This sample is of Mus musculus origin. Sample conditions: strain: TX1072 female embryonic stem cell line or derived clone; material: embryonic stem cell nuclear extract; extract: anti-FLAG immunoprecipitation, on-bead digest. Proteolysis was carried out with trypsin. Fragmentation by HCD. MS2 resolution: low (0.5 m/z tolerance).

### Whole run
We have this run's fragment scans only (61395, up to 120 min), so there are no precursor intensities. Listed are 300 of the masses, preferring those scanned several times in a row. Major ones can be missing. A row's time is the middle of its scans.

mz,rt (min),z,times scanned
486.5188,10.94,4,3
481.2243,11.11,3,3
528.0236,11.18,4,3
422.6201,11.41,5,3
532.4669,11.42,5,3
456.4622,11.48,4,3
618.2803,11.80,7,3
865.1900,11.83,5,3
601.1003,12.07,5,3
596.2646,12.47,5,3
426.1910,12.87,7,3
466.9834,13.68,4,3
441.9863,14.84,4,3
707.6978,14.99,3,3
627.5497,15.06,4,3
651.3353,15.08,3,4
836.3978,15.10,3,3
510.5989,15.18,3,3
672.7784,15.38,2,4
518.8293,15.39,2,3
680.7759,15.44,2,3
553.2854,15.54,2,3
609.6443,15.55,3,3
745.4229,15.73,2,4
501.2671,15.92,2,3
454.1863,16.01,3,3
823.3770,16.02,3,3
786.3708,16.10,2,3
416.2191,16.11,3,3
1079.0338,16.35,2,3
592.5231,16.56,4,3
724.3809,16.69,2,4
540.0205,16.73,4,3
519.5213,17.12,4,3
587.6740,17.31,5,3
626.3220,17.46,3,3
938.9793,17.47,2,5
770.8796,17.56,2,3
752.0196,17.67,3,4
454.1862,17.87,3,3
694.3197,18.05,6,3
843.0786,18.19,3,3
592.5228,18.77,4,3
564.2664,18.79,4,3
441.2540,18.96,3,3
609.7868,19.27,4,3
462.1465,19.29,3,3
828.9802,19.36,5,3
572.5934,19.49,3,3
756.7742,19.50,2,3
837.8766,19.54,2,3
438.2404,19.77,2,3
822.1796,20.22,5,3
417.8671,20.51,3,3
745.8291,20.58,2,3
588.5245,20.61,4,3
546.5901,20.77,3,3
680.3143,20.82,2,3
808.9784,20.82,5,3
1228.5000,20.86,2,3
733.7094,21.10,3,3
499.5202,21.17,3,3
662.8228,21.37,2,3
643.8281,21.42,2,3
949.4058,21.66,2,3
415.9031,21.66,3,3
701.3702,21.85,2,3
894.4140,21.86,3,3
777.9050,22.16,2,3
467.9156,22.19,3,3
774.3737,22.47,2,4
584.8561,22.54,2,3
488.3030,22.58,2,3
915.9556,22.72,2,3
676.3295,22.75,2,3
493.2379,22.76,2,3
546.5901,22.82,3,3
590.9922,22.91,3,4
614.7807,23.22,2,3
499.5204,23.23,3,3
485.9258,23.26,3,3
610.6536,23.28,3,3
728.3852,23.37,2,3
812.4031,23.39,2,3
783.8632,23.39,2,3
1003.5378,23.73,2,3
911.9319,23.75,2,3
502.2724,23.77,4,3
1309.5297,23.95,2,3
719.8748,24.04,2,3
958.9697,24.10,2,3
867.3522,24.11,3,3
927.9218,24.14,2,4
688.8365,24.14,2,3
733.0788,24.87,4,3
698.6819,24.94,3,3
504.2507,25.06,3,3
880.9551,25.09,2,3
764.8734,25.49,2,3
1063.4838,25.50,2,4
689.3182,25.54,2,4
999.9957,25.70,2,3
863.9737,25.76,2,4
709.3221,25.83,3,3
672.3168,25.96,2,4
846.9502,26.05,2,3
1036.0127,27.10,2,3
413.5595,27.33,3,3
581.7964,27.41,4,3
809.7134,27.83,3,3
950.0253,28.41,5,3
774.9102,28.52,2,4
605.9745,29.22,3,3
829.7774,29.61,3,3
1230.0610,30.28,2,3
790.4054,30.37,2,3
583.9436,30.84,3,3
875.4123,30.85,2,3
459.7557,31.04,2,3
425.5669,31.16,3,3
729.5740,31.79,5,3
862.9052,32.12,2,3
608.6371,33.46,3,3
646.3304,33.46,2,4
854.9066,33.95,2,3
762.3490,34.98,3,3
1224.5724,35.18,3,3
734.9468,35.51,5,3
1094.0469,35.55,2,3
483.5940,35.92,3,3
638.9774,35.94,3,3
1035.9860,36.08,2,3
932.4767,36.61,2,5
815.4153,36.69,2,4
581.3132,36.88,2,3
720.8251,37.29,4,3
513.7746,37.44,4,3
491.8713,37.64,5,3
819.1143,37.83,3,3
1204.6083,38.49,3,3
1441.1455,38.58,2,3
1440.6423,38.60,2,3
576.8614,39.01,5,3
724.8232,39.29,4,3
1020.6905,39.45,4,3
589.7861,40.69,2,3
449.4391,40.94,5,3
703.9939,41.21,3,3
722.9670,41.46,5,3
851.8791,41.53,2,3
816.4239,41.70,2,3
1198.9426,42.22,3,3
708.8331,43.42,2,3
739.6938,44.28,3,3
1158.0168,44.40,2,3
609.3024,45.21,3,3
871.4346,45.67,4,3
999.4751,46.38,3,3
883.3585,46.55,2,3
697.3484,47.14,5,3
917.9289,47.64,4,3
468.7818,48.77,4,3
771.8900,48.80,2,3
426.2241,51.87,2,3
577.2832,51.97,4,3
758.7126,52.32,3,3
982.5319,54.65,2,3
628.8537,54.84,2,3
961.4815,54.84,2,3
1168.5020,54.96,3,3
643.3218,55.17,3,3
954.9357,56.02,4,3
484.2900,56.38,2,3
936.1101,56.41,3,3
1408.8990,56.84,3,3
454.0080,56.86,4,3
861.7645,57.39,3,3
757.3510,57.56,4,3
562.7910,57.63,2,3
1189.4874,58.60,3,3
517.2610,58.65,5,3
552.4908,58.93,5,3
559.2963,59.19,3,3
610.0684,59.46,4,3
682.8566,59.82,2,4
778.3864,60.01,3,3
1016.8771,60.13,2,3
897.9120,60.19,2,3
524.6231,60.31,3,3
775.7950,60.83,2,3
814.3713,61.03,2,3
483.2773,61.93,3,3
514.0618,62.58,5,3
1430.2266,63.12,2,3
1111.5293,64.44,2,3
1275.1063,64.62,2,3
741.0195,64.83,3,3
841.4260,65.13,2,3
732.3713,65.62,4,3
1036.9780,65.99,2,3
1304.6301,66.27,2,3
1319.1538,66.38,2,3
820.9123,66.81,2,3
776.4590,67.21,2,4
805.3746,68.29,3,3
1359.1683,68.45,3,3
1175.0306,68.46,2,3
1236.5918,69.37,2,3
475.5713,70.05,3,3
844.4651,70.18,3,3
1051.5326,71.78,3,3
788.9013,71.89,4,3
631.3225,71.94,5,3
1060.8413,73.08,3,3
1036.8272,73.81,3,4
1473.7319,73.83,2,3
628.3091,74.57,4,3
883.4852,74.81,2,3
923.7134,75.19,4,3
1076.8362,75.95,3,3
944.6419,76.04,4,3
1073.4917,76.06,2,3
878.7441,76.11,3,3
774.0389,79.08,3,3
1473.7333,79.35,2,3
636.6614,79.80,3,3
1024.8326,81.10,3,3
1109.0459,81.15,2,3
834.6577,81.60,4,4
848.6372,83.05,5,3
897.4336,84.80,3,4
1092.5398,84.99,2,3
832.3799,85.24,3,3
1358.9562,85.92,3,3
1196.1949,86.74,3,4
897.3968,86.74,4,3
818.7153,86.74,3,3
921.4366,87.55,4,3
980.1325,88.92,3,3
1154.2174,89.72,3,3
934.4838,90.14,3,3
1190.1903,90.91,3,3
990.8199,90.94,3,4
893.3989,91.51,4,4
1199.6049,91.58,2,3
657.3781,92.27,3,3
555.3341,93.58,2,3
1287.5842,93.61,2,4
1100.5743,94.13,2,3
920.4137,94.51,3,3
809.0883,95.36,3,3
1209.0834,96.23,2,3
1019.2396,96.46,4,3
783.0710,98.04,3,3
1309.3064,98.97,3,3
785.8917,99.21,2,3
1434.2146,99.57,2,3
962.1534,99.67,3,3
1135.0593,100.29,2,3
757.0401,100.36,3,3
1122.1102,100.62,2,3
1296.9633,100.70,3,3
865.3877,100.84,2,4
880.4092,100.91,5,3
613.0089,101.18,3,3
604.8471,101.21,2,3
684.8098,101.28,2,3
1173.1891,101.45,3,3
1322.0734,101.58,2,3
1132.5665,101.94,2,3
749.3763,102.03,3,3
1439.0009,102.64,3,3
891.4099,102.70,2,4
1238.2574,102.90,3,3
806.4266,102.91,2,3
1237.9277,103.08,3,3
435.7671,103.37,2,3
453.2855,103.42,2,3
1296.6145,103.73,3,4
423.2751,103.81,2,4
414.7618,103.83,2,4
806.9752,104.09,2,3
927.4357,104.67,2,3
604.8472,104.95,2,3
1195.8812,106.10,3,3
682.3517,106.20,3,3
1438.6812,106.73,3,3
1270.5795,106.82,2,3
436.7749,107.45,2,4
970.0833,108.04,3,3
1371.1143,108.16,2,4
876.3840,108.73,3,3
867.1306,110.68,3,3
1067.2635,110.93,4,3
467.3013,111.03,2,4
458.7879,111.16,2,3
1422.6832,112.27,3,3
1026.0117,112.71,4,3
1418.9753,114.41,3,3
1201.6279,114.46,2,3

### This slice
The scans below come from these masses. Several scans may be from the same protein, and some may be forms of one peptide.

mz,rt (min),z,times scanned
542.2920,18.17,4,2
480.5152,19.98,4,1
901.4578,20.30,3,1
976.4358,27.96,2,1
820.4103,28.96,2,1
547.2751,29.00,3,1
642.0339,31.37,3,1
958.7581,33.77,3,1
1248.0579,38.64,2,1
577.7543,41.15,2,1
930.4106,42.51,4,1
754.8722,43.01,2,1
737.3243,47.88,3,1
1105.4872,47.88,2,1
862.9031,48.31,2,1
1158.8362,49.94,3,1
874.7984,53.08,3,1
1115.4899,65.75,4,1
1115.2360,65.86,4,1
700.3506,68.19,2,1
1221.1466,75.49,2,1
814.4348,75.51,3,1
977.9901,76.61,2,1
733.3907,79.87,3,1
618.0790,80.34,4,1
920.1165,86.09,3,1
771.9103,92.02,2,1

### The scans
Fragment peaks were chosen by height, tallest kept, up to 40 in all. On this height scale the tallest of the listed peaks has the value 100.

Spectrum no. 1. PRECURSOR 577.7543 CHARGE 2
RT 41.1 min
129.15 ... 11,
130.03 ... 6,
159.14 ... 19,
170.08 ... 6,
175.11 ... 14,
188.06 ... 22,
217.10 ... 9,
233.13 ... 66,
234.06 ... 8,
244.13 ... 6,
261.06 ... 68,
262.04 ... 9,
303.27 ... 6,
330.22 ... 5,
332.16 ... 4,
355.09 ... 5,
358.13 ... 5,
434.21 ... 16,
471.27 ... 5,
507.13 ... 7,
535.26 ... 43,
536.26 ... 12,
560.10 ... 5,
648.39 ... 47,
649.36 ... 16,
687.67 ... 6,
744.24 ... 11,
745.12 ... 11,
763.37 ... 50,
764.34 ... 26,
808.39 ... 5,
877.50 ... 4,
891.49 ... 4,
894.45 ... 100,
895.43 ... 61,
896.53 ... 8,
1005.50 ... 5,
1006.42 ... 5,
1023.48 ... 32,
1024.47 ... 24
Best match: MEMDLTMQR
Confidence: secure
Interpreted peaks:
m/z 175.11: y1 +R
m/z 303.27: y2 +Q
m/z 434.21: y3 +M
m/z 535.26: y4 +T
m/z 648.39: y5 +L
m/z 763.37: y6 +D
m/z 894.45: y7 +M
m/z 1023.48: y8 +E
m/z 261.06: b2 +ME
m/z 507.13: b4 +MD
m/z 877.50: y7-NH3
m/z 1005.50: y8-H2O
m/z 1006.42: y8-NH3
m/z 244.13: b2-NH3
m/z 233.13: a2
m/z 536.26: y4 13C
m/z 649.36: y5 13C
m/z 764.34: y6 13C
m/z 895.43: y7 13C
m/z 1024.47: y8 13C

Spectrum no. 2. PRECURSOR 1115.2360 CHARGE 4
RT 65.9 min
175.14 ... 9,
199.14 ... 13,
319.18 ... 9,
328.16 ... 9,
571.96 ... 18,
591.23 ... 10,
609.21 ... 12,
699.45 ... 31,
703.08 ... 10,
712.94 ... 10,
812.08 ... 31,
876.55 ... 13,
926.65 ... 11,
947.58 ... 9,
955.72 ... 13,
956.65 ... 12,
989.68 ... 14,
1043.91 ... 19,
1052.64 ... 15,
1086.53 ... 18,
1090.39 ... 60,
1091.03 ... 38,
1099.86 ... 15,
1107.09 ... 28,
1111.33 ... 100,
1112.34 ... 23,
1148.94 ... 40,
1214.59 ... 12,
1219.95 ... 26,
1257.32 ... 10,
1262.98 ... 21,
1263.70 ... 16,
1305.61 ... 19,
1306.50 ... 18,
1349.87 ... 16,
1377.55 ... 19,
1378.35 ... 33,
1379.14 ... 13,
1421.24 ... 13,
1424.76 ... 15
Best match: TPESEEENVEWETNRDDSDNGDINYDYVHELSLEMKR
Confidence: probable
Interpreted peaks:
m/z 175.14: y1 +R
m/z 876.55: y7
m/z 571.96: y9(2+) +HE
m/z 703.08: y11(2+) +YV
m/z 955.72: y15(2+)
m/z 1257.32: y21(2+)
m/z 1043.91: y26(3+)
m/z 1148.94: y28(3+) +EW
m/z 1219.95: y30(3+) +NV
m/z 1262.98: y31(3+) +E
m/z 199.14: b2 +TP
m/z 328.16: b3 +E
m/z 1305.61: y22-H2O(2+) or y32(3+)

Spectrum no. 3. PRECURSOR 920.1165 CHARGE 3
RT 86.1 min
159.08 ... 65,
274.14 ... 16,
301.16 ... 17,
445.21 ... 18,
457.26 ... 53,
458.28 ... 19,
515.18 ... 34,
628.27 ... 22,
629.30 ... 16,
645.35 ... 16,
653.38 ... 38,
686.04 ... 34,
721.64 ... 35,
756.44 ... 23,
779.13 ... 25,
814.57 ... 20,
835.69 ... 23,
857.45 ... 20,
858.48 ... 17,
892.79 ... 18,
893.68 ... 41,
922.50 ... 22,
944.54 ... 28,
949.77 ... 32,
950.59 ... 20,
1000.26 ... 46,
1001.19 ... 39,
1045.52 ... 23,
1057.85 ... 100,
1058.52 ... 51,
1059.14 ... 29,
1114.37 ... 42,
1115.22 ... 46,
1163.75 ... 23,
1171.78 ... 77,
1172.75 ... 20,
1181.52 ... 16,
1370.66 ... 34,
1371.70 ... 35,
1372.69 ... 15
Best match: SGSWNLDTLDIDAPDLTSTCPVPGRK
Confidence: secure
Interpreted peaks:
m/z 457.26: y4
m/z 653.38: y6 +PV
m/z 756.44: y7 +C
m/z 857.45: y8 +T
m/z 944.54: y9 +S
m/z 1045.52: y10 +T
m/z 1370.66: y13 +PDL
m/z 686.04: y13(2+)
m/z 721.64: y14(2+) +A
m/z 779.13: y15(2+) +D
m/z 835.69: y16(2+) +I
m/z 892.79: y17(2+) +D
m/z 949.77: y18(2+) +L
m/z 1000.26: y19(2+) +T
m/z 1057.85: y20(2+) +D
m/z 1114.37: y21(2+) +L
m/z 645.35: b6
m/z 515.18: b5-NH3
m/z 628.27: b6-NH3
m/z 159.08: imm W
m/z 458.28: y4 13C
m/z 1371.70: y13 13C

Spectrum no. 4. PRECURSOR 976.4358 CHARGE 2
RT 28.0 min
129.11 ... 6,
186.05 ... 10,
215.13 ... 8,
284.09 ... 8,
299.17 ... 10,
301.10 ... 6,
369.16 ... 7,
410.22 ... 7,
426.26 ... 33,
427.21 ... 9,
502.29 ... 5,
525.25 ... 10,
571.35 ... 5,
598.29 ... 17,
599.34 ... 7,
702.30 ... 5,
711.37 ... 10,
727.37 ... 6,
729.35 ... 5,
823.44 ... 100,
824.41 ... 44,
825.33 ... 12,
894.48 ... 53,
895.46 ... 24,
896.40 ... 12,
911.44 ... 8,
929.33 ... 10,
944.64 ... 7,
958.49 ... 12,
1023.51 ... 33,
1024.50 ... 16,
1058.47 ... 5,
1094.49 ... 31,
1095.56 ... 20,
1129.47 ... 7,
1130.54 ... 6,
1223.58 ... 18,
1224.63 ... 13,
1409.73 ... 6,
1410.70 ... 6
Best match: ELGQDGEEAEAPGAGDGPPR
Confidence: secure
Interpreted peaks:
m/z 369.16: y3 +PPR
m/z 426.26: y4 +G
m/z 598.29: y6 +GD
m/z 823.44: y9 +PGA
m/z 894.48: y10 +A
m/z 1023.51: y11 +E
m/z 1094.49: y12 +A
m/z 1223.58: y13 +E
m/z 1409.73: y15 +GE
m/z 729.35: b7
m/z 929.33: b9 +EA
m/z 1058.47: b10 +E
m/z 1129.47: b11 +A
m/z 410.22: b4-H2O
m/z 525.25: b5-H2O
m/z 711.37: b7-H2O
m/z 911.44: b9-H2O
m/z 215.13: a2
m/z 427.21: y4 13C
m/z 599.34: y6 13C
m/z 824.41: y9 13C
m/z 895.46: y10 13C
m/z 1024.50: y11 13C
m/z 1095.56: y12 13C
m/z 1130.54: b11 13C
m/z 1224.63: y13 13C
m/z 1410.70: y15 13C

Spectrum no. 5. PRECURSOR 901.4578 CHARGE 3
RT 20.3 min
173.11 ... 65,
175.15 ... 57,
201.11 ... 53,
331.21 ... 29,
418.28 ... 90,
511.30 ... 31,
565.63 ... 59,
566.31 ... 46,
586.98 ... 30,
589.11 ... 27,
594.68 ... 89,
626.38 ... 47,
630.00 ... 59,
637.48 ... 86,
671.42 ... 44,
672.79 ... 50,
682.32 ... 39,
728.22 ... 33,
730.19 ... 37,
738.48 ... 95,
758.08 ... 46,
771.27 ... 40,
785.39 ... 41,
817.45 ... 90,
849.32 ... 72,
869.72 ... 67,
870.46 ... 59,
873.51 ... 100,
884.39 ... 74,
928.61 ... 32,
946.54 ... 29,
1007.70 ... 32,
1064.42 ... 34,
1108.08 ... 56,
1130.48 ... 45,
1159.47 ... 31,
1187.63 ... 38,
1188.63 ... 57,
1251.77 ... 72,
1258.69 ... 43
Best match: TVSEASELQKEAAVAGPSEPGGKTETK at M+1
Confidence: probable
Interpreted peaks:
m/z 946.54: y9
m/z 1130.48: y11 +PS
m/z 1187.63: y12 +G
m/z 1258.69: y13 +A
m/z 630.00: y13(2+)
m/z 1064.42: y21(2+)
m/z 201.11: b2 +TV
m/z 637.48: b12(2+)
m/z 672.79: b13(2+) +A
m/z 758.08: b15(2+) +VA
m/z 173.11: a2
m/z 817.45: y8 or b8

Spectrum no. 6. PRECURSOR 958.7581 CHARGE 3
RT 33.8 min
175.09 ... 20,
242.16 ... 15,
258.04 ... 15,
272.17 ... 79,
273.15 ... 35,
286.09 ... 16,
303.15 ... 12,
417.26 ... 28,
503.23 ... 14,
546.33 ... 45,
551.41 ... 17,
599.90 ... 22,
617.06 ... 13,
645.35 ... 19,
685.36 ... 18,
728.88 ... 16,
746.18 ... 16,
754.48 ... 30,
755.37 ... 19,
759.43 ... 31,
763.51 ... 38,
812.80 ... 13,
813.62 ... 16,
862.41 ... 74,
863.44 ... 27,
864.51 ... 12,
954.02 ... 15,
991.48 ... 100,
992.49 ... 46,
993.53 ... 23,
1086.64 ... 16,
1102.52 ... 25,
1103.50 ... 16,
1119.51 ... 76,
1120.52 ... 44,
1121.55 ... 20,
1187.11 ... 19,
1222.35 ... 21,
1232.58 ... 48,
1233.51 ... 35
Best match: SSEQATVADHNSNDSVLQECNVENQR
Confidence: secure
Interpreted peaks:
m/z 303.15: y2 +QR
m/z 417.26: y3 +N
m/z 546.33: y4 +E
m/z 645.35: y5 +V
m/z 759.43: y6 +N
m/z 862.41: y7 +C
m/z 991.48: y8 +E
m/z 1119.51: y9 +Q
m/z 1232.58: y10 +L
m/z 617.06: y10(2+)
m/z 1086.64: y19(2+)
m/z 1222.35: y22(2+) +ATV
m/z 503.23: b5
m/z 728.88: b14(2+)
m/z 1102.52: y9-NH3
m/z 685.36: b7-H2O
m/z 763.51: b15-H2O(2+)
m/z 812.80: b16-H2O(2+)
m/z 175.09: y1 or b2
m/z 286.09: b3-H2O or y2-NH3
m/z 863.44: y7 13C
m/z 992.49: y8 13C
m/z 1103.50: y9-NH3 13C
m/z 1120.52: y9 13C
m/z 1233.51: y10 13C

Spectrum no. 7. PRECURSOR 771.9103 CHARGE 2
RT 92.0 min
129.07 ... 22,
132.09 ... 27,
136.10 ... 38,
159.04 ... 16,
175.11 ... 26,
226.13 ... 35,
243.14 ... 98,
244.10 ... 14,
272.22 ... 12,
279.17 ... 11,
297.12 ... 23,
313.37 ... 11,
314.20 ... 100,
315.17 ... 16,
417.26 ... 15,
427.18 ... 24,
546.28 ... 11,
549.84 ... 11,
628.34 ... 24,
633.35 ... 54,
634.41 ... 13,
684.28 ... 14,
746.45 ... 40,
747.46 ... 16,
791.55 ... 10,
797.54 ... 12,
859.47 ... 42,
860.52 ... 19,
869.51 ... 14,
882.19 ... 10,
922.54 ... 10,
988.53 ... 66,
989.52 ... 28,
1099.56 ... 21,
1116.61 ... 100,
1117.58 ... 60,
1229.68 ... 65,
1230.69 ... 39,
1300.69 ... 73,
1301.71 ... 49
Best match: NQALQELISELER
Confidence: secure
Interpreted peaks:
m/z 175.11: y1 +R
m/z 417.26: y3 +LE
m/z 546.28: y4 +E
m/z 633.35: y5 +S
m/z 746.45: y6 +I
m/z 859.47: y7 +L
m/z 988.53: y8 +E
m/z 1116.61: y9 +Q
m/z 1229.68: y10 +L
m/z 1300.69: y11 +A
m/z 243.14: b2 +NQ
m/z 314.20: b3 +A
m/z 427.18: b4 +L
m/z 684.28: b6 +QE
m/z 797.54: b7 +L
m/z 1099.56: y9-NH3
m/z 549.84: y9-H2O(2+)
m/z 226.13: b2-NH3
m/z 297.12: b3-NH3
m/z 634.41: y5 13C
m/z 747.46: y6 13C
m/z 860.52: y7 13C
m/z 989.52: y8 13C
m/z 1117.58: y9 13C
m/z 1230.69: y10 13C
m/z 1301.71: y11 13C

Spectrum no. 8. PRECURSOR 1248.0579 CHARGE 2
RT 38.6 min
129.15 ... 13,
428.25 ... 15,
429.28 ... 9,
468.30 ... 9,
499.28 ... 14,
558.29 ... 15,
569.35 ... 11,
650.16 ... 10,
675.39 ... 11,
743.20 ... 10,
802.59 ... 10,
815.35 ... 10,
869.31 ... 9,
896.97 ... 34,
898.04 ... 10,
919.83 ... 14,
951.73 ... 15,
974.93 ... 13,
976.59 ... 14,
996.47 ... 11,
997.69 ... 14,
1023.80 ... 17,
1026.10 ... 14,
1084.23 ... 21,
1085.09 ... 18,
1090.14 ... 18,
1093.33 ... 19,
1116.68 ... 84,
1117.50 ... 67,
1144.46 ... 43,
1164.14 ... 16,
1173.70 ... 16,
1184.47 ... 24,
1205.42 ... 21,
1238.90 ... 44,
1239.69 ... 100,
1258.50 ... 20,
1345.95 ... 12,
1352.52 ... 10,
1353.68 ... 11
Best match: EREMENGEFDDKEAFVTSAYK
Confidence: probable
Interpreted peaks:
m/z 468.30: y4
m/z 569.35: y5 +T
m/z 815.35: y7 +FV
m/z 1258.50: y11
m/z 675.39: b5
m/z 1352.52: b11
m/z 129.15: y1-H2O
m/z 869.31: y8-NH3
m/z 1238.90: precursor-H2O(2+)

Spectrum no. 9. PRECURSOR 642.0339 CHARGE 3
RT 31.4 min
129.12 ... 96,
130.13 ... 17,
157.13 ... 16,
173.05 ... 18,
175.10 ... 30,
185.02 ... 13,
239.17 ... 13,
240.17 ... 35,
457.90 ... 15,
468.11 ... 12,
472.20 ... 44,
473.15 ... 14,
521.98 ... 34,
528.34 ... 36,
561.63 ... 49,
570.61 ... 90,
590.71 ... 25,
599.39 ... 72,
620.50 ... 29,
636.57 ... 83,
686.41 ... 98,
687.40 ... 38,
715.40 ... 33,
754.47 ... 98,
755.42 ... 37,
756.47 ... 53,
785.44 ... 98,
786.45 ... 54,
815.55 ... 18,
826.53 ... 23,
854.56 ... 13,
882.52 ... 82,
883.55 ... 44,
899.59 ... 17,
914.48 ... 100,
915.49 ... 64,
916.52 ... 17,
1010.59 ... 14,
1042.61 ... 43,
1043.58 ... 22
Best match: REEIIIQKEVSPEVVR
Confidence: secure
Interpreted peaks:
m/z 175.10: y1 +R
m/z 599.39: y5
m/z 686.41: y6 +S
m/z 785.44: y7 +V
m/z 914.48: y8 +E
m/z 457.90: y8(2+)
m/z 1042.61: y9 +K
m/z 521.98: y9(2+)
m/z 528.34: b4
m/z 754.47: b6 +II
m/z 882.52: b7 +Q
m/z 1010.59: b8 +K
m/z 570.61: b9(2+) +E
m/z 157.13: y1-H2O
m/z 129.12: a1
m/z 854.56: a7
m/z 687.40: y6 13C
m/z 786.45: y7 13C
m/z 883.55: b7 13C
m/z 915.49: y8 13C
m/z 1043.58: y9 13C

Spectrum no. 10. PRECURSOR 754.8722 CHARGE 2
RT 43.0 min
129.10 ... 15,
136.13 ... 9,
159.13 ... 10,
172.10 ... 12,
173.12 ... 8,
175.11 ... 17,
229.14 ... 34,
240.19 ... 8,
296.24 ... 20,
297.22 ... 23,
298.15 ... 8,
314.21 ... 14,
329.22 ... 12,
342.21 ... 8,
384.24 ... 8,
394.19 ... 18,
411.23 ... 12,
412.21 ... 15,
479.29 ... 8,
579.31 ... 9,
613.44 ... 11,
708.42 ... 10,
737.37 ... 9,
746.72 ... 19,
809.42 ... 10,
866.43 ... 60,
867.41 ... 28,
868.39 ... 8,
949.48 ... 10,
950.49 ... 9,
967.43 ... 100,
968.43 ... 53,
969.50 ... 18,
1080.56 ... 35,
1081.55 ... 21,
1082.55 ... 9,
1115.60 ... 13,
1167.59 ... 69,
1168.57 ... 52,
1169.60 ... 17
Best match: GNGLSITGTEQFER
Confidence: secure
Interpreted peaks:
m/z 175.11: y1 +R
m/z 579.31: y4 +QFE
m/z 708.42: y5 +E
m/z 809.42: y6 +T
m/z 866.43: y7 +G
m/z 967.43: y8 +T
m/z 1080.56: y9 +I
m/z 1167.59: y10 +S
m/z 172.10: b2 +GN
m/z 229.14: b3 +G
m/z 342.21: b4 +L
m/z 949.48: y8-H2O
m/z 411.23: b5-H2O
m/z 412.21: b5-NH3
m/z 314.21: a4
m/z 867.41: y7 13C
m/z 968.43: y8 13C
m/z 1081.55: y9 13C
m/z 1168.57: y10 13C

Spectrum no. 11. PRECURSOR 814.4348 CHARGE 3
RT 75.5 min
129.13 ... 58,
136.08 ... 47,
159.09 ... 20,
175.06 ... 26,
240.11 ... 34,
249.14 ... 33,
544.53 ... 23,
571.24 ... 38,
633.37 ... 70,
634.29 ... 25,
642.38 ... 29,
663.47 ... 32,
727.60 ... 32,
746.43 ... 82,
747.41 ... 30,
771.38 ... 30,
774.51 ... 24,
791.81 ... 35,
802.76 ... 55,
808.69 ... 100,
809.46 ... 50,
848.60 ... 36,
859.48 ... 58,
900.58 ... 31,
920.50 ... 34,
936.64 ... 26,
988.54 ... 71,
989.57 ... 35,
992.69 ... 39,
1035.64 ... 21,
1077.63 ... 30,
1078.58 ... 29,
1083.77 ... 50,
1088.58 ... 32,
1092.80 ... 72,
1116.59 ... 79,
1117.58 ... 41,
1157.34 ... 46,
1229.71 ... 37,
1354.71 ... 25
Against scan 7, this peptide measures about 898.48 Da heavier. The peaks in common include that scan's y1, y5, y6, y7, y8, y9 and y10.
Best match: KEAELAEKNQALQELISELER
Confidence: secure
Interpreted peaks:
m/z 175.06: y1 +R
m/z 633.37: y5
m/z 746.43: y6 +I
m/z 859.48: y7 +L
m/z 988.54: y8 +E
m/z 1116.59: y9 +Q
m/z 1229.71: y10 +L
m/z 900.58: y15(2+)
m/z 992.69: y17(2+) +LA
m/z 1092.80: y19(2+) +AE
m/z 1157.34: y20(2+) +E
m/z 642.38: b6
m/z 771.38: b7 +E
m/z 663.47: b12(2+)
m/z 727.60: b13(2+) +Q
m/z 791.81: b14(2+) +E
m/z 848.60: b15(2+) +L
m/z 240.11: b2-H2O
m/z 571.24: b5 or b10(2+)
m/z 808.69: precursor-H2O(3+)
m/z 634.29: y5 13C
m/z 747.41: y6 13C
m/z 989.57: y8 13C
m/z 1117.58: y9 13C

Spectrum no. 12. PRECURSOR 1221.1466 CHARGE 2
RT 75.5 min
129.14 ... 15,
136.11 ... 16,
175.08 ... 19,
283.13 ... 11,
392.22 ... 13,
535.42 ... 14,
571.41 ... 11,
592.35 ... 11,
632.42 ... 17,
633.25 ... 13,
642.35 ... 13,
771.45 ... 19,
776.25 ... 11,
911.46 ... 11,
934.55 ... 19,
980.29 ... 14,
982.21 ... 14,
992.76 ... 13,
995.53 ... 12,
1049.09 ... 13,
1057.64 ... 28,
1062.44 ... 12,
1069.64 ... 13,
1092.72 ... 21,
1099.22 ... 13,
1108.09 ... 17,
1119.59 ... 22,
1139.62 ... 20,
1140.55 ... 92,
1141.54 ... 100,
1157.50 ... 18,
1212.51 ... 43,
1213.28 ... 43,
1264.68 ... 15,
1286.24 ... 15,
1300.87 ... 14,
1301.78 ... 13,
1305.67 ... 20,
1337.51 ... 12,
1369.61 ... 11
The same neutral mass as scan 11, at another charge and at about the same time. The peaks in common include scan 11's b6, b7, y1, y17(2+) and y19(2+).
Best match: KEAELAEKNQALQELISELER
Confidence: secure
Interpreted peaks:
m/z 175.08: y1 +R
m/z 1300.87: y11
m/z 992.76: y17(2+)
m/z 1092.72: y19(2+) +AE
m/z 571.41: b5
m/z 642.35: b6 +A
m/z 771.45: b7 +E
m/z 1141.54: b10 +KNQ
m/z 1069.64: b19(2+)
m/z 995.53: b9-H2O
m/z 1301.78: y11 13C

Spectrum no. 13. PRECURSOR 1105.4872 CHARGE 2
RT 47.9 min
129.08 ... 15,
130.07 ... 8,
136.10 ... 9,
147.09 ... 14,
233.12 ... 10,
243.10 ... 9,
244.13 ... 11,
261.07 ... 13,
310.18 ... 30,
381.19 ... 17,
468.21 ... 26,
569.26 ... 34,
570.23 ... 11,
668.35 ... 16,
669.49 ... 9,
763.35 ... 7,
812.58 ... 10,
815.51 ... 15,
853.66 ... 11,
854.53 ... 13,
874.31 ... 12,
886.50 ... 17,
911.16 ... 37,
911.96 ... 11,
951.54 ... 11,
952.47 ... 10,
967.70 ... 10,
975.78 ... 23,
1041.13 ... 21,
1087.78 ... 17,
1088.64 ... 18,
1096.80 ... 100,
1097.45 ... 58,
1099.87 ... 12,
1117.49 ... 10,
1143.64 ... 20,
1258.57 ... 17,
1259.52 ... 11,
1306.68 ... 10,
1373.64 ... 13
Relative to scan 8, this peptide measures about 285.14 Da lighter. Recurring here: that scan's y4, y5, y7 and y11.
Best match: EMENGEFDDKEAFVTSAYK
Confidence: secure
Interpreted peaks:
m/z 147.09: y1 +K
m/z 310.18: y2 +Y
m/z 381.19: y3 +A
m/z 468.21: y4 +S
m/z 569.26: y5 +T
m/z 668.35: y6 +V
m/z 815.51: y7 +F
m/z 886.50: y8 +A
m/z 1143.64: y10 +KE
m/z 1258.57: y11 +D
m/z 1373.64: y12 +D
m/z 911.16: y16(2+)
m/z 1041.13: y18(2+) +ME
m/z 261.07: b2 +EM
m/z 129.08: y1-H2O
m/z 243.10: b2-H2O
m/z 233.12: a2
m/z 1096.80: precursor-H2O(2+)
m/z 1097.45: precursor-NH3(2+)
m/z 136.10: imm Y
m/z 570.23: y5 13C
m/z 669.49: y6 13C
m/z 1259.52: y11 13C

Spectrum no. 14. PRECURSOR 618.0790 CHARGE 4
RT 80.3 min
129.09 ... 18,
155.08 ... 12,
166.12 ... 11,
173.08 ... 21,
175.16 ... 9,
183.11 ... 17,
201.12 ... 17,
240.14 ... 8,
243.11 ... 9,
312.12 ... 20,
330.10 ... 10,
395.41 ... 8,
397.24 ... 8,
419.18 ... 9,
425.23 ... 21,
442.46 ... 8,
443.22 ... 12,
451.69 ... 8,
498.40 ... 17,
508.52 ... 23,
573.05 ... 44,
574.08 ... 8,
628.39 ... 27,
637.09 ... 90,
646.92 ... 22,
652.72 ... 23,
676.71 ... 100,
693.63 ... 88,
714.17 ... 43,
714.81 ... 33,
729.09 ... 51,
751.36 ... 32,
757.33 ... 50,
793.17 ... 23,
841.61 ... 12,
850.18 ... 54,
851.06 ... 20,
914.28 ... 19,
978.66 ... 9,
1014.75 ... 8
Best match: EAELAEKNQALQELISELERR
Confidence: secure
Interpreted peaks:
m/z 175.16: y1 +R
m/z 395.41: y6(2+)
m/z 451.69: y7(2+) +I
m/z 508.52: y8(2+) +L
m/z 637.09: y10(2+) +QE
m/z 693.63: y11(2+) +L
m/z 729.09: y12(2+) +A
m/z 793.17: y13(2+) +Q
m/z 850.18: y14(2+) +N
m/z 914.28: y15(2+) +K
m/z 978.66: y16(2+) +E
m/z 652.72: y16(3+)
m/z 676.71: y17(3+) +A
m/z 714.17: y18(3+) +L
m/z 757.33: y19(3+) +E
m/z 201.12: b2 +EA
m/z 330.10: b3 +E
m/z 183.11: b2-H2O
m/z 312.12: b3-H2O
m/z 173.08: a2
m/z 425.23: b4-H2O or y10(3+)
m/z 573.05: y9(2+) or y4

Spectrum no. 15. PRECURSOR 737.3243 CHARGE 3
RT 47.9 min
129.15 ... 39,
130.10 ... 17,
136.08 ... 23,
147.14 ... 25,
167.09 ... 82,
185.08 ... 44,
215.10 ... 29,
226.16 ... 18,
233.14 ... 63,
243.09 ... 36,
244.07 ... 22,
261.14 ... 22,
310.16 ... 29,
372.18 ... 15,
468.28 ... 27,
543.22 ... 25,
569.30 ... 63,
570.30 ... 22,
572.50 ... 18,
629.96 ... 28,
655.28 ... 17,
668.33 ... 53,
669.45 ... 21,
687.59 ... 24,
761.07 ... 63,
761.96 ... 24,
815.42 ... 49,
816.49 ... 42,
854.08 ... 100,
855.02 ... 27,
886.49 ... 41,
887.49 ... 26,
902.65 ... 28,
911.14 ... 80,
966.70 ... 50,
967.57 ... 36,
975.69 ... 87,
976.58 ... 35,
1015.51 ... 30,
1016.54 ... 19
The same neutral mass as scan 13, at another charge and at about the same time. The peaks in common include scan 13's y1, y2, y4, y5, y6, y7, y8 and y16(2+).
Best match: EMENGEFDDKEAFVTSAYK
Confidence: secure
Interpreted peaks:
m/z 147.14: y1 +K
m/z 310.16: y2 +Y
m/z 468.28: y4 +SA
m/z 569.30: y5 +T
m/z 668.33: y6 +V
m/z 815.42: y7 +F
m/z 886.49: y8 +A
m/z 1015.51: y9 +E
m/z 572.50: y10(2+) +K
m/z 629.96: y11(2+) +D
m/z 687.59: y12(2+) +D
m/z 761.07: y13(2+) +F
m/z 854.08: y15(2+) +GE
m/z 911.14: y16(2+) +N
m/z 975.69: y17(2+) +E
m/z 261.14: b2 +EM
m/z 129.15: y1-H2O
m/z 243.09: b2-H2O
m/z 372.18: b3-H2O
m/z 543.22: b5-H2O
m/z 233.14: a2
m/z 136.08: imm Y
m/z 570.30: y5 13C
m/z 669.45: y6 13C
m/z 887.49: y8 13C
m/z 1016.54: y9 13C

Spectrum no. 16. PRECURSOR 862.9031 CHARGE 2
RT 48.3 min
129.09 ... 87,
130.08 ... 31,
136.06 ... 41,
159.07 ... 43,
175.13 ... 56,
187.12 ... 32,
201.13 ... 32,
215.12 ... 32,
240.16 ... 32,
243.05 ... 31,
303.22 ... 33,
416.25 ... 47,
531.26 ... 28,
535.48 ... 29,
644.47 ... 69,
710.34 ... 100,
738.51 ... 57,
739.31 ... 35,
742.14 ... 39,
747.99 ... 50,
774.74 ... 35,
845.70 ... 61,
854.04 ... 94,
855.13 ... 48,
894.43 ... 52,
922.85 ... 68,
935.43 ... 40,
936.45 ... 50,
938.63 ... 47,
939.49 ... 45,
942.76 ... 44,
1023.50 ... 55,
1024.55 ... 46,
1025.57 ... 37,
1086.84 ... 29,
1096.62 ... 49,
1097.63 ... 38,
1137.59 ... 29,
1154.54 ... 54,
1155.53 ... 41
Compared with scan 1, this peptide measures about 570.30 Da heavier. Recurring here: scan 1's y1, y2, y4, y7 and y8.
Best match: ELAEKMEMDLTMQR
Confidence: secure
Interpreted peaks:
m/z 175.13: y1 +R
m/z 303.22: y2 +Q
m/z 535.48: y4 +TM
m/z 894.43: y7 +MDL
m/z 1023.50: y8 +E
m/z 1154.54: y9 +M
m/z 742.14: y12(2+) +AEK
m/z 243.05: b2 +EL
m/z 1137.59: y9-NH3
m/z 215.12: a2
m/z 416.25: y3-H2O or b7(2+)
m/z 854.04: precursor-H2O(2+)
m/z 1155.53: y9 13C

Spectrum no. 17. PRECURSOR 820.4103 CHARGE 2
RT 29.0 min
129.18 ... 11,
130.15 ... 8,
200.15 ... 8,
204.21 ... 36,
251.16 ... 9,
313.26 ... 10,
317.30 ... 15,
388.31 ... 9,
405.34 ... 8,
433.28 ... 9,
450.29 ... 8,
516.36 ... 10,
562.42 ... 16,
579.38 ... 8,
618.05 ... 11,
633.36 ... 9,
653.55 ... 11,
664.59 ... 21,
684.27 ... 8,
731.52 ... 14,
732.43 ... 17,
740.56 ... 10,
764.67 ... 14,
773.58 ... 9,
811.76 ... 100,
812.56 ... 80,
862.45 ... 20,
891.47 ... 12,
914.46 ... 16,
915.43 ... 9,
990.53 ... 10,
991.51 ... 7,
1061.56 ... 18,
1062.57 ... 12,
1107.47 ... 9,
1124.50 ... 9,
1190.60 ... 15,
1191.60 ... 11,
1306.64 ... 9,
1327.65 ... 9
Best match: QALHEAVEMDQAIGK
Confidence: secure
Interpreted peaks:
m/z 204.21: y2 +GK
m/z 317.30: y3 +I
m/z 388.31: y4 +A
m/z 516.36: y5 +Q
m/z 891.47: y8 +EMD
m/z 990.53: y9 +V
m/z 1061.56: y10 +A
m/z 1190.60: y11 +E
m/z 1327.65: y12 +H
m/z 664.59: y12(2+)
m/z 200.15: b2 +QA
m/z 313.26: b3 +L
m/z 450.29: b4 +H
m/z 579.38: b5 +E
m/z 1124.50: b10
m/z 129.18: y1-H2O
m/z 433.28: b4-NH3
m/z 562.42: b5-NH3
m/z 633.36: b6-NH3
m/z 731.52: b7-H2O
m/z 732.43: b7-NH3
m/z 1107.47: b10-NH3
m/z 1306.64: b12-NH3
m/z 811.76: precursor-H2O(2+)
m/z 1062.57: y10 13C
m/z 1191.60: y11 13C

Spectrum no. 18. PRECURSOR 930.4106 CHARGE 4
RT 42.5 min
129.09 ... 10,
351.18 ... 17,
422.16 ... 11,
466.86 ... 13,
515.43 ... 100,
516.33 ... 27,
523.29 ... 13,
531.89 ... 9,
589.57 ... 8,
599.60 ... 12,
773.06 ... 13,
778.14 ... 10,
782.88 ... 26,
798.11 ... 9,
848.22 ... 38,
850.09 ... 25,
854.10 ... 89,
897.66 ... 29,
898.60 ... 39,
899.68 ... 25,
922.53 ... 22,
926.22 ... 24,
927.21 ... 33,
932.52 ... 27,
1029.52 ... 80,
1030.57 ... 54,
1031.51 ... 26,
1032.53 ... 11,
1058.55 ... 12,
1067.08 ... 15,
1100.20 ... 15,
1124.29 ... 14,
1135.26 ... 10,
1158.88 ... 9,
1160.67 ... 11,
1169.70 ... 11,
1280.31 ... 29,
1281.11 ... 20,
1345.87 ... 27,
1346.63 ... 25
Best match: VNHATPSAAYAHSADRDWYSDNEMPPEALSQGCK
Confidence: uncertain
Interpreted peaks:
m/z 932.52: y9
m/z 466.86: y9(2+)
m/z 1029.52: y10 +P
m/z 515.43: y10(2+)
m/z 1160.67: y11 +M
m/z 1100.20: y30(3+)
m/z 351.18: b3 +VNH
m/z 422.16: b4 +A
m/z 523.29: b5 +T
m/z 1158.88: b21(2+)
m/z 773.06: b21(3+)
m/z 1280.31: b23(2+) +NE
m/z 854.10: b23(3+)
m/z 1345.87: b24(2+) +M
m/z 129.09: y1-H2O
m/z 926.22: precursor-H2O(4+)
m/z 1030.57: y10 13C

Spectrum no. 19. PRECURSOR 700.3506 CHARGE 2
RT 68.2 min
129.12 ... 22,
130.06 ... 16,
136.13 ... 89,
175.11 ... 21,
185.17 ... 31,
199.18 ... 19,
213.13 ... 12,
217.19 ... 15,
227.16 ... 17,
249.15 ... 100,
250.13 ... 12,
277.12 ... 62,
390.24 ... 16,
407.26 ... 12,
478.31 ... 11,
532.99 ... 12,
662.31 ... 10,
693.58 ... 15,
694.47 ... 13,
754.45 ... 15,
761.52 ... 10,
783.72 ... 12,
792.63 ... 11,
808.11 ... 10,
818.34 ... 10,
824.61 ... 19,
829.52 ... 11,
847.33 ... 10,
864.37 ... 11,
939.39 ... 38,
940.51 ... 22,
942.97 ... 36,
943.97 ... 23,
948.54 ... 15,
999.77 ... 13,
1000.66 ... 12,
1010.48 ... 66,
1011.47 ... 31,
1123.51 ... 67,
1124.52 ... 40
Best match: YLLADCNEAFIK
Confidence: secure
Interpreted peaks:
m/z 407.26: y3 +FIK
m/z 478.31: y4 +A
m/z 939.39: y8
m/z 1010.48: y9 +A
m/z 1123.51: y10 +L
m/z 277.12: b2 +YL
m/z 390.24: b3 +L
m/z 129.12: y1-H2O
m/z 249.15: a2
m/z 940.51: y8 13C
m/z 1011.47: y9 13C
m/z 1124.52: y10 13C

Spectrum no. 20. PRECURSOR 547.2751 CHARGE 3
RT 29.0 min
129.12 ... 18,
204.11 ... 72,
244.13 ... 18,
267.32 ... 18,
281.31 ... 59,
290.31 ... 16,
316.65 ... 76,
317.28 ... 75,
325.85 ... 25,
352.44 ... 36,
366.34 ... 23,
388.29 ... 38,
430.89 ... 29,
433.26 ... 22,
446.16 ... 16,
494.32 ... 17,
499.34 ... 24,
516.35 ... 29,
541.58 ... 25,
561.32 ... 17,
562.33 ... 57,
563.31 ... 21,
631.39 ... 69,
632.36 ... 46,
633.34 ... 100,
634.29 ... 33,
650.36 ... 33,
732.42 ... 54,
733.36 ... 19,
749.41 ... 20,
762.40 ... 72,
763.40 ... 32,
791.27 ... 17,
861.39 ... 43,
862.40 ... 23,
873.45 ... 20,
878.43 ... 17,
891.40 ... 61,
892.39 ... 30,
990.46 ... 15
The same neutral mass as scan 17, in a different charge state and at about the same time. Recurring here: that scan's y2, y3, y4, y5, y8 and y9.
Best match: QALHEAVEMDQAIGK
Confidence: secure
Interpreted peaks:
m/z 204.11: y2 +GK
m/z 317.28: y3 +I
m/z 388.29: y4 +A
m/z 516.35: y5 +Q
m/z 631.39: y6 +D
m/z 762.40: y7 +M
m/z 891.40: y8 +E
m/z 446.16: y8(2+)
m/z 990.46: y9 +V
m/z 290.31: b5(2+)
m/z 650.36: b6 +A
m/z 325.85: b6(2+)
m/z 749.41: b7 +V
m/z 878.43: b8 +E
m/z 129.12: y1-H2O
m/z 499.34: y5-NH3
m/z 873.45: y8-H2O
m/z 433.26: b4-NH3
m/z 561.32: b5-H2O
m/z 633.34: b6-NH3
m/z 366.34: b7-H2O(2+)
m/z 430.89: b8-H2O(2+)
m/z 541.58: precursor-H2O(3+)
m/z 634.29: b6-NH3 13C
m/z 763.40: y7 13C
m/z 892.39: y8 13C

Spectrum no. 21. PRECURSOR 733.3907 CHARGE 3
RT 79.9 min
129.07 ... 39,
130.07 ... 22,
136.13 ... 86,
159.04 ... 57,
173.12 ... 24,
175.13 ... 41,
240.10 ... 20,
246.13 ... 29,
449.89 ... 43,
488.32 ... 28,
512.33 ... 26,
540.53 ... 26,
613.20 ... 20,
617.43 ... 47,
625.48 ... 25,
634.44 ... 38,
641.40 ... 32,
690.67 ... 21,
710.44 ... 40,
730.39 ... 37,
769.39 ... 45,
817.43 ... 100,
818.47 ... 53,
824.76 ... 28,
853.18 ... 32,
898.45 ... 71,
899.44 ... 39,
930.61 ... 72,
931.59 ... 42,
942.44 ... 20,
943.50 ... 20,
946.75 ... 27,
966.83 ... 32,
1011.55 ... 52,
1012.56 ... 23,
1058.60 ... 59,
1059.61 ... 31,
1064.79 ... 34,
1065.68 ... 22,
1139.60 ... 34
Best match: NRQLEQELQQLSLELEAR at M+1
Confidence: probable
Interpreted peaks:
m/z 175.13: y1 +R
m/z 246.13: y2 +A
m/z 488.32: y4 +LE
m/z 617.43: y5 +E
m/z 730.39: y6 +L
m/z 817.43: y7 +S
m/z 930.61: y8 +L
m/z 1058.60: y9 +Q
m/z 136.13: b2(2+) +NR
m/z 512.33: b4 +QL
m/z 641.40: b5 +E
m/z 769.39: b6 +Q
m/z 898.45: b7 +E
m/z 449.89: b7(2+)
m/z 1011.55: b8 +L
m/z 1139.60: b9 +Q
m/z 634.44: b10(2+) +Q
m/z 690.67: b11(2+) +L
m/z 625.48: b10-H2O(2+)
m/z 818.47: y7 13C
m/z 899.44: b7 13C
m/z 931.59: y8 13C
m/z 1012.56: b8 13C
m/z 1059.61: y9 13C

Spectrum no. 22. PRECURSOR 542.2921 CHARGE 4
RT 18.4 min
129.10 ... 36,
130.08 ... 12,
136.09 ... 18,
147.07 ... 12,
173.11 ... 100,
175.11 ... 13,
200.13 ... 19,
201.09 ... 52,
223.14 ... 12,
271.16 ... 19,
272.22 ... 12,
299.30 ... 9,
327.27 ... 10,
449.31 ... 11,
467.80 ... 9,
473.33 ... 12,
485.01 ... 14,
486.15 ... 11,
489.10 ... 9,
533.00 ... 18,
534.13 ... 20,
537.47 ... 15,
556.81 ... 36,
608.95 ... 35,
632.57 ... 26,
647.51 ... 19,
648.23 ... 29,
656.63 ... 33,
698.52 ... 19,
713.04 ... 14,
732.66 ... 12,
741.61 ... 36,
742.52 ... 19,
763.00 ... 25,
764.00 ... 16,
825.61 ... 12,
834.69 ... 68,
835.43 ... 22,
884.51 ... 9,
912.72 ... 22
Best match: SLAAGVWGLHAQTHTYPTKK
Confidence: probable
Interpreted peaks:
m/z 147.07: y1 +K
m/z 473.33: y4 +PTK
m/z 656.63: y11(2+)
m/z 713.04: y12(2+) +L
m/z 741.61: y13(2+) +G
m/z 834.69: y14(2+) +W
m/z 556.81: y14(3+)
m/z 912.72: y16(2+) +GV
m/z 608.95: y16(3+)
m/z 632.57: y17(3+) +A
m/z 201.09: b2 +SL
m/z 129.10: y1-H2O
m/z 825.61: y14-H2O(2+)
m/z 173.11: a2
m/z 136.09: imm Y

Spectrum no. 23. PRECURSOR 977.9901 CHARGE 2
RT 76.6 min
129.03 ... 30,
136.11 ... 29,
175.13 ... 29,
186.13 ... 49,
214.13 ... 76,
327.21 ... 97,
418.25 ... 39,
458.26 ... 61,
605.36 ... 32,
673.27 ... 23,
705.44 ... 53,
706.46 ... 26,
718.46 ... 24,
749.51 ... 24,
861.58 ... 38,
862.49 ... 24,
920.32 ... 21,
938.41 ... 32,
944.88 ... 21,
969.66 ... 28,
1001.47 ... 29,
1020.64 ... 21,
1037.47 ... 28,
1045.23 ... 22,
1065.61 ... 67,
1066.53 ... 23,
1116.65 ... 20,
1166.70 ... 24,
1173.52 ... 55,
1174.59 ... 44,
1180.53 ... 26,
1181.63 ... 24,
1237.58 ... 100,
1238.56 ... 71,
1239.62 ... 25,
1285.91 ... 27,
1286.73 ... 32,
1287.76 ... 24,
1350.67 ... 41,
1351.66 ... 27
Best match: NVIMFLGDGM[+15.9949]GVSTVTAAR
Confidence: secure
Interpreted peaks:
m/z 175.13: y1 +R
m/z 418.25: y4 +TAA
m/z 705.44: y7 +STV
m/z 861.58: y9 +GV
m/z 1065.61: y11 +GM[+15.9949]
m/z 1180.53: y12 +D
m/z 1237.58: y13 +G
m/z 1350.67: y14 +L
m/z 749.51: y15(2+) +F
m/z 214.13: b2 +NV
m/z 327.21: b3 +I
m/z 458.26: b4 +M
m/z 605.36: b5 +F
m/z 718.46: b6 +L
m/z 186.13: a2
m/z 706.46: y7 13C
m/z 1066.53: y11 13C
m/z 1238.56: y13 13C
m/z 1351.66: y14 13C

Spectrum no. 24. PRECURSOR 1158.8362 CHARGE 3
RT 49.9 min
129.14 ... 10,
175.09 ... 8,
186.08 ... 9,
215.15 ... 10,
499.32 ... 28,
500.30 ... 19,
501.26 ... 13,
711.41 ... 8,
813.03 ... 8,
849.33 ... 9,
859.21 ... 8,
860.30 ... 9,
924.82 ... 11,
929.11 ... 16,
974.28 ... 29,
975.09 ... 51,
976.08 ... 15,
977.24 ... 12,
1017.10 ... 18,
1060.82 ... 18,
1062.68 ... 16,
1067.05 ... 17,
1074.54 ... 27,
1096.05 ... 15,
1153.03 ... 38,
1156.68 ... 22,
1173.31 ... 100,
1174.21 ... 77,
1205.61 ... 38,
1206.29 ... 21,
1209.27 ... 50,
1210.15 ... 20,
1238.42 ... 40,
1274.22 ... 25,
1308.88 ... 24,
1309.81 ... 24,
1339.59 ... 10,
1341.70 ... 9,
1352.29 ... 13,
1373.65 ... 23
Best match: ELGQDGEEAEAPGAGDGPPRGFDWSYEEHGSAR at M+1
Confidence: outside chance
Runners-up: ELGQDGEEAEAPGAGDGPPR[+0.9840]GFDWSYEEHGSAR (outside chance)
A deamidated peptide is hard to tell from a heavier isotope of the unmodified one.
Interpreted peaks, taking the likeliest candidate:
m/z 175.09: y1 +R
m/z 974.28: y17(2+)
m/z 1096.05: y20(2+) +AGD
m/z 1173.31: y22(2+) +PG
m/z 1308.88: y25(2+) +AEA
m/z 711.41: b7-H2O
m/z 215.15: a2
m/z 849.33: y24(3+) or y14(2+)
m/z 1060.82: y19(2+) or b22-H2O(2+)

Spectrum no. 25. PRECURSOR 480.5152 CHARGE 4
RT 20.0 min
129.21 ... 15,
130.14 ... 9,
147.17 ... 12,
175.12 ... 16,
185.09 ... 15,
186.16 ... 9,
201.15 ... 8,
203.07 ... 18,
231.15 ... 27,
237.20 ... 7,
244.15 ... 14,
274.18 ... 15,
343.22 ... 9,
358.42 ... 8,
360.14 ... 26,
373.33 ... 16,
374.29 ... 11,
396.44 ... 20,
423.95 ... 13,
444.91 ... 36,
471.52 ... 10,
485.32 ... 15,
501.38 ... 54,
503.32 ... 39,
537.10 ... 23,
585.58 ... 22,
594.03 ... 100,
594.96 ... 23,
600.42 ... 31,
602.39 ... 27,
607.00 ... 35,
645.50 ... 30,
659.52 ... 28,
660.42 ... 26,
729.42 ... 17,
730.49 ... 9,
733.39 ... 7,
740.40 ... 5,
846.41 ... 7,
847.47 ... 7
Best match: NLRPNRHIANMVENLK
Confidence: secure
Interpreted peaks:
m/z 147.17: y1 +K
m/z 503.32: y4 +ENL
m/z 602.39: y5 +V
m/z 847.47: y7 +NM
m/z 846.41: y14(2+)
m/z 444.91: b7(2+)
m/z 501.38: b8(2+) +I
m/z 537.10: b9(2+) +A
m/z 594.03: b10(2+) +N
m/z 396.44: b10(3+)
m/z 659.52: b11(2+) +M
m/z 129.21: y1-H2O
m/z 485.32: y4-H2O

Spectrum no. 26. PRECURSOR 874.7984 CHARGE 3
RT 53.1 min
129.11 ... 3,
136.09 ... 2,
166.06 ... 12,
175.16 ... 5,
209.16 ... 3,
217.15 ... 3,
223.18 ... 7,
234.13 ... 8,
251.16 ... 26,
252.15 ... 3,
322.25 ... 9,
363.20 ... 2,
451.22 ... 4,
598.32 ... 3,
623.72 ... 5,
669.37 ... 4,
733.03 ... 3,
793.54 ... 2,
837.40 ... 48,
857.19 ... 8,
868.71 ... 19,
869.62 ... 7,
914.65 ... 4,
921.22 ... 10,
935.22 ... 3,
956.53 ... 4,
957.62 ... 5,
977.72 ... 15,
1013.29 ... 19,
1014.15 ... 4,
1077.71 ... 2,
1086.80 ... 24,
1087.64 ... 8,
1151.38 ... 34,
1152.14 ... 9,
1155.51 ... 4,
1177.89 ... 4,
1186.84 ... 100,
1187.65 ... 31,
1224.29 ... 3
Best match: IHAEFALQNSLLAQEEQRQLQR
Confidence: secure
Interpreted peaks:
m/z 175.16: y1 +R
m/z 957.62: y7
m/z 857.19: y14(2+)
m/z 921.22: y15(2+) +Q
m/z 977.72: y16(2+) +L
m/z 1013.29: y17(2+) +A
m/z 1086.80: y18(2+) +F
m/z 1151.38: y19(2+) +E
m/z 1186.84: y20(2+) +A
m/z 837.40: y21(3+) +H
m/z 251.16: b2 +IH
m/z 322.25: b3 +A
m/z 451.22: b4 +E
m/z 598.32: b5 +F
m/z 1077.71: y18-H2O(2+)
m/z 234.13: b2-NH3
m/z 223.18: a2
m/z 868.71: precursor-H2O(3+)

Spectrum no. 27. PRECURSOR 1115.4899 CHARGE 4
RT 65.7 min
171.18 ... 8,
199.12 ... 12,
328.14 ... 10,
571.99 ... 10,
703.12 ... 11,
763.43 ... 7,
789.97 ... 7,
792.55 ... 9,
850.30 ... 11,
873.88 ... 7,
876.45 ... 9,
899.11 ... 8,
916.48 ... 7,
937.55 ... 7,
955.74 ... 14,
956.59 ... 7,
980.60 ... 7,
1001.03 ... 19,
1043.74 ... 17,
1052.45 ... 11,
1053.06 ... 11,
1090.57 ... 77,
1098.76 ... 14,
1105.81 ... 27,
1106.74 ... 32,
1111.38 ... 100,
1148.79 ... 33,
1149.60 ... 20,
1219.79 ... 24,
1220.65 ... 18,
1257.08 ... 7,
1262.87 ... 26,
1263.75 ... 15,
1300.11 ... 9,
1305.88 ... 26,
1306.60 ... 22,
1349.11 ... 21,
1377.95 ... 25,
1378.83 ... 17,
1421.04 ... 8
Best match: TPESEEENVEWETNRDDSDNGDINYDYVHELSLEMKR at M+1
Confidence: probable
Interpreted peaks:
m/z 763.43: y6
m/z 876.45: y7 +L
m/z 571.99: y9(2+) +HE
m/z 703.12: y11(2+) +YV
m/z 899.11: y14(2+) +NYD
m/z 955.74: y15(2+) +I
m/z 1098.76: y18(2+) +NGD
m/z 1257.08: y21(2+) +DSD
m/z 1043.74: y26(3+)
m/z 1105.81: y27(3+) +W
m/z 1148.79: y28(3+) +E
m/z 1219.79: y30(3+) +NV
m/z 1262.87: y31(3+) +E
m/z 1377.95: y34(3+) +SEE
m/z 1421.04: y35(3+) +E
m/z 199.12: b2 +TP
m/z 328.14: b3 +E
m/z 916.48: b8
m/z 171.18: a2
m/z 1305.88: y32(3+) or y22-H2O(2+)

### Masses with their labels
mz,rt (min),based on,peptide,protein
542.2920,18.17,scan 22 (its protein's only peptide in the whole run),SLAAGVWGLHAQTHTYPTKK,Vasculin (A0A2R8W6M1) (rests on one peptide)
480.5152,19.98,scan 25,NLRPNRHIANMVENLK,Trim21
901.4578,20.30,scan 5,TVSEASELQKEAAVAGPSEPGGKTETK at M+1,Gpatch8
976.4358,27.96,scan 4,ELGQDGEEAEAPGAGDGPPR,Nelfe
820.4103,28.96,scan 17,QALHEAVEMDQAIGK,Alpl
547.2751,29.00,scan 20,QALHEAVEMDQAIGK,Alpl
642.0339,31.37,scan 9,REEIIIQKEVSPEVVR,Zc3h13
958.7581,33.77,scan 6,SSEQATVADHNSNDSVLQECNVENQR,Jmjd1c
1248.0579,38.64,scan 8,EREMENGEFDDKEAFVTSAYK,Nsrp1
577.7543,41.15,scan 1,MEMDLTMQR,Trim21
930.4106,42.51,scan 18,VNHATPSAAYAHSADRDWYSDNEMPPEALSQGCK (uncertain),"Alpl, if the peptide is right"
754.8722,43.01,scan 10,GNGLSITGTEQFER,Slf2
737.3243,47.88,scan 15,EMENGEFDDKEAFVTSAYK,Nsrp1
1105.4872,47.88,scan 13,EMENGEFDDKEAFVTSAYK,Nsrp1
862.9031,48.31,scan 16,ELAEKMEMDLTMQR,Trim21
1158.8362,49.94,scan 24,ELGQDGEEAEAPGAGDGPPRGFDWSYEEHGSAR at M+1 (only a guess),"Nelfe, if the peptide is right"
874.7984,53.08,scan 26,IHAEFALQNSLLAQEEQRQLQR,Trim21
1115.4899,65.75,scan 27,TPESEEENVEWETNRDDSDNGDINYDYVHELSLEMKR at M+1,Zc3h13
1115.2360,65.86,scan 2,TPESEEENVEWETNRDDSDNGDINYDYVHELSLEMKR,Zc3h13
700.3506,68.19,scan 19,YLLADCNEAFIK,Rad21
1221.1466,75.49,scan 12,KEAELAEKNQALQELISELER,Trim21
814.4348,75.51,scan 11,KEAELAEKNQALQELISELER,Trim21
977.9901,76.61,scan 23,NVIMFLGDGM[+15.9949]GVSTVTAAR,Alpl
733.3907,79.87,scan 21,NRQLEQELQQLSLELEAR at M+1,Lzts2
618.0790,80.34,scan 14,EAELAEKNQALQELISELERR,Trim21
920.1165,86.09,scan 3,SGSWNLDTLDIDAPDLTSTCPVPGRK,Trim21
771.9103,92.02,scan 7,NQALQELISELER,Trim21

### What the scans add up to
- Scans 1, 3, 7, 11, 12, 14, 16, 25 and 26: 8 peptides of E3 ubiquitin-protein ligase TRIM21 (Trim21, Q62191). These scans cover residues 66-81, 155-168, 182-203, 218-239 and 258-283 of its 470 residues.
- Scans 2, 9 and 27: 2 peptides of Zinc finger CCCH domain-containing protein 13 (Zc3h13, E9Q784). These scans cover residues 134-170 and 188-203 of its 1729 residues.
- Scans 8, 13 and 15: 2 peptides of Nuclear speckle splicing regulatory protein 1 (Nsrp1, Q5NCR9). These scans cover residues 128-148 of its 542 residues.
- Scans 17, 20 and 23: 2 peptides of Alkaline phosphatase, tissue-nonspecific isozyme (Alpl, P09242). These scans cover residues 53-71 and 347-361 of its 524 residues. Scan 18 may belong here too.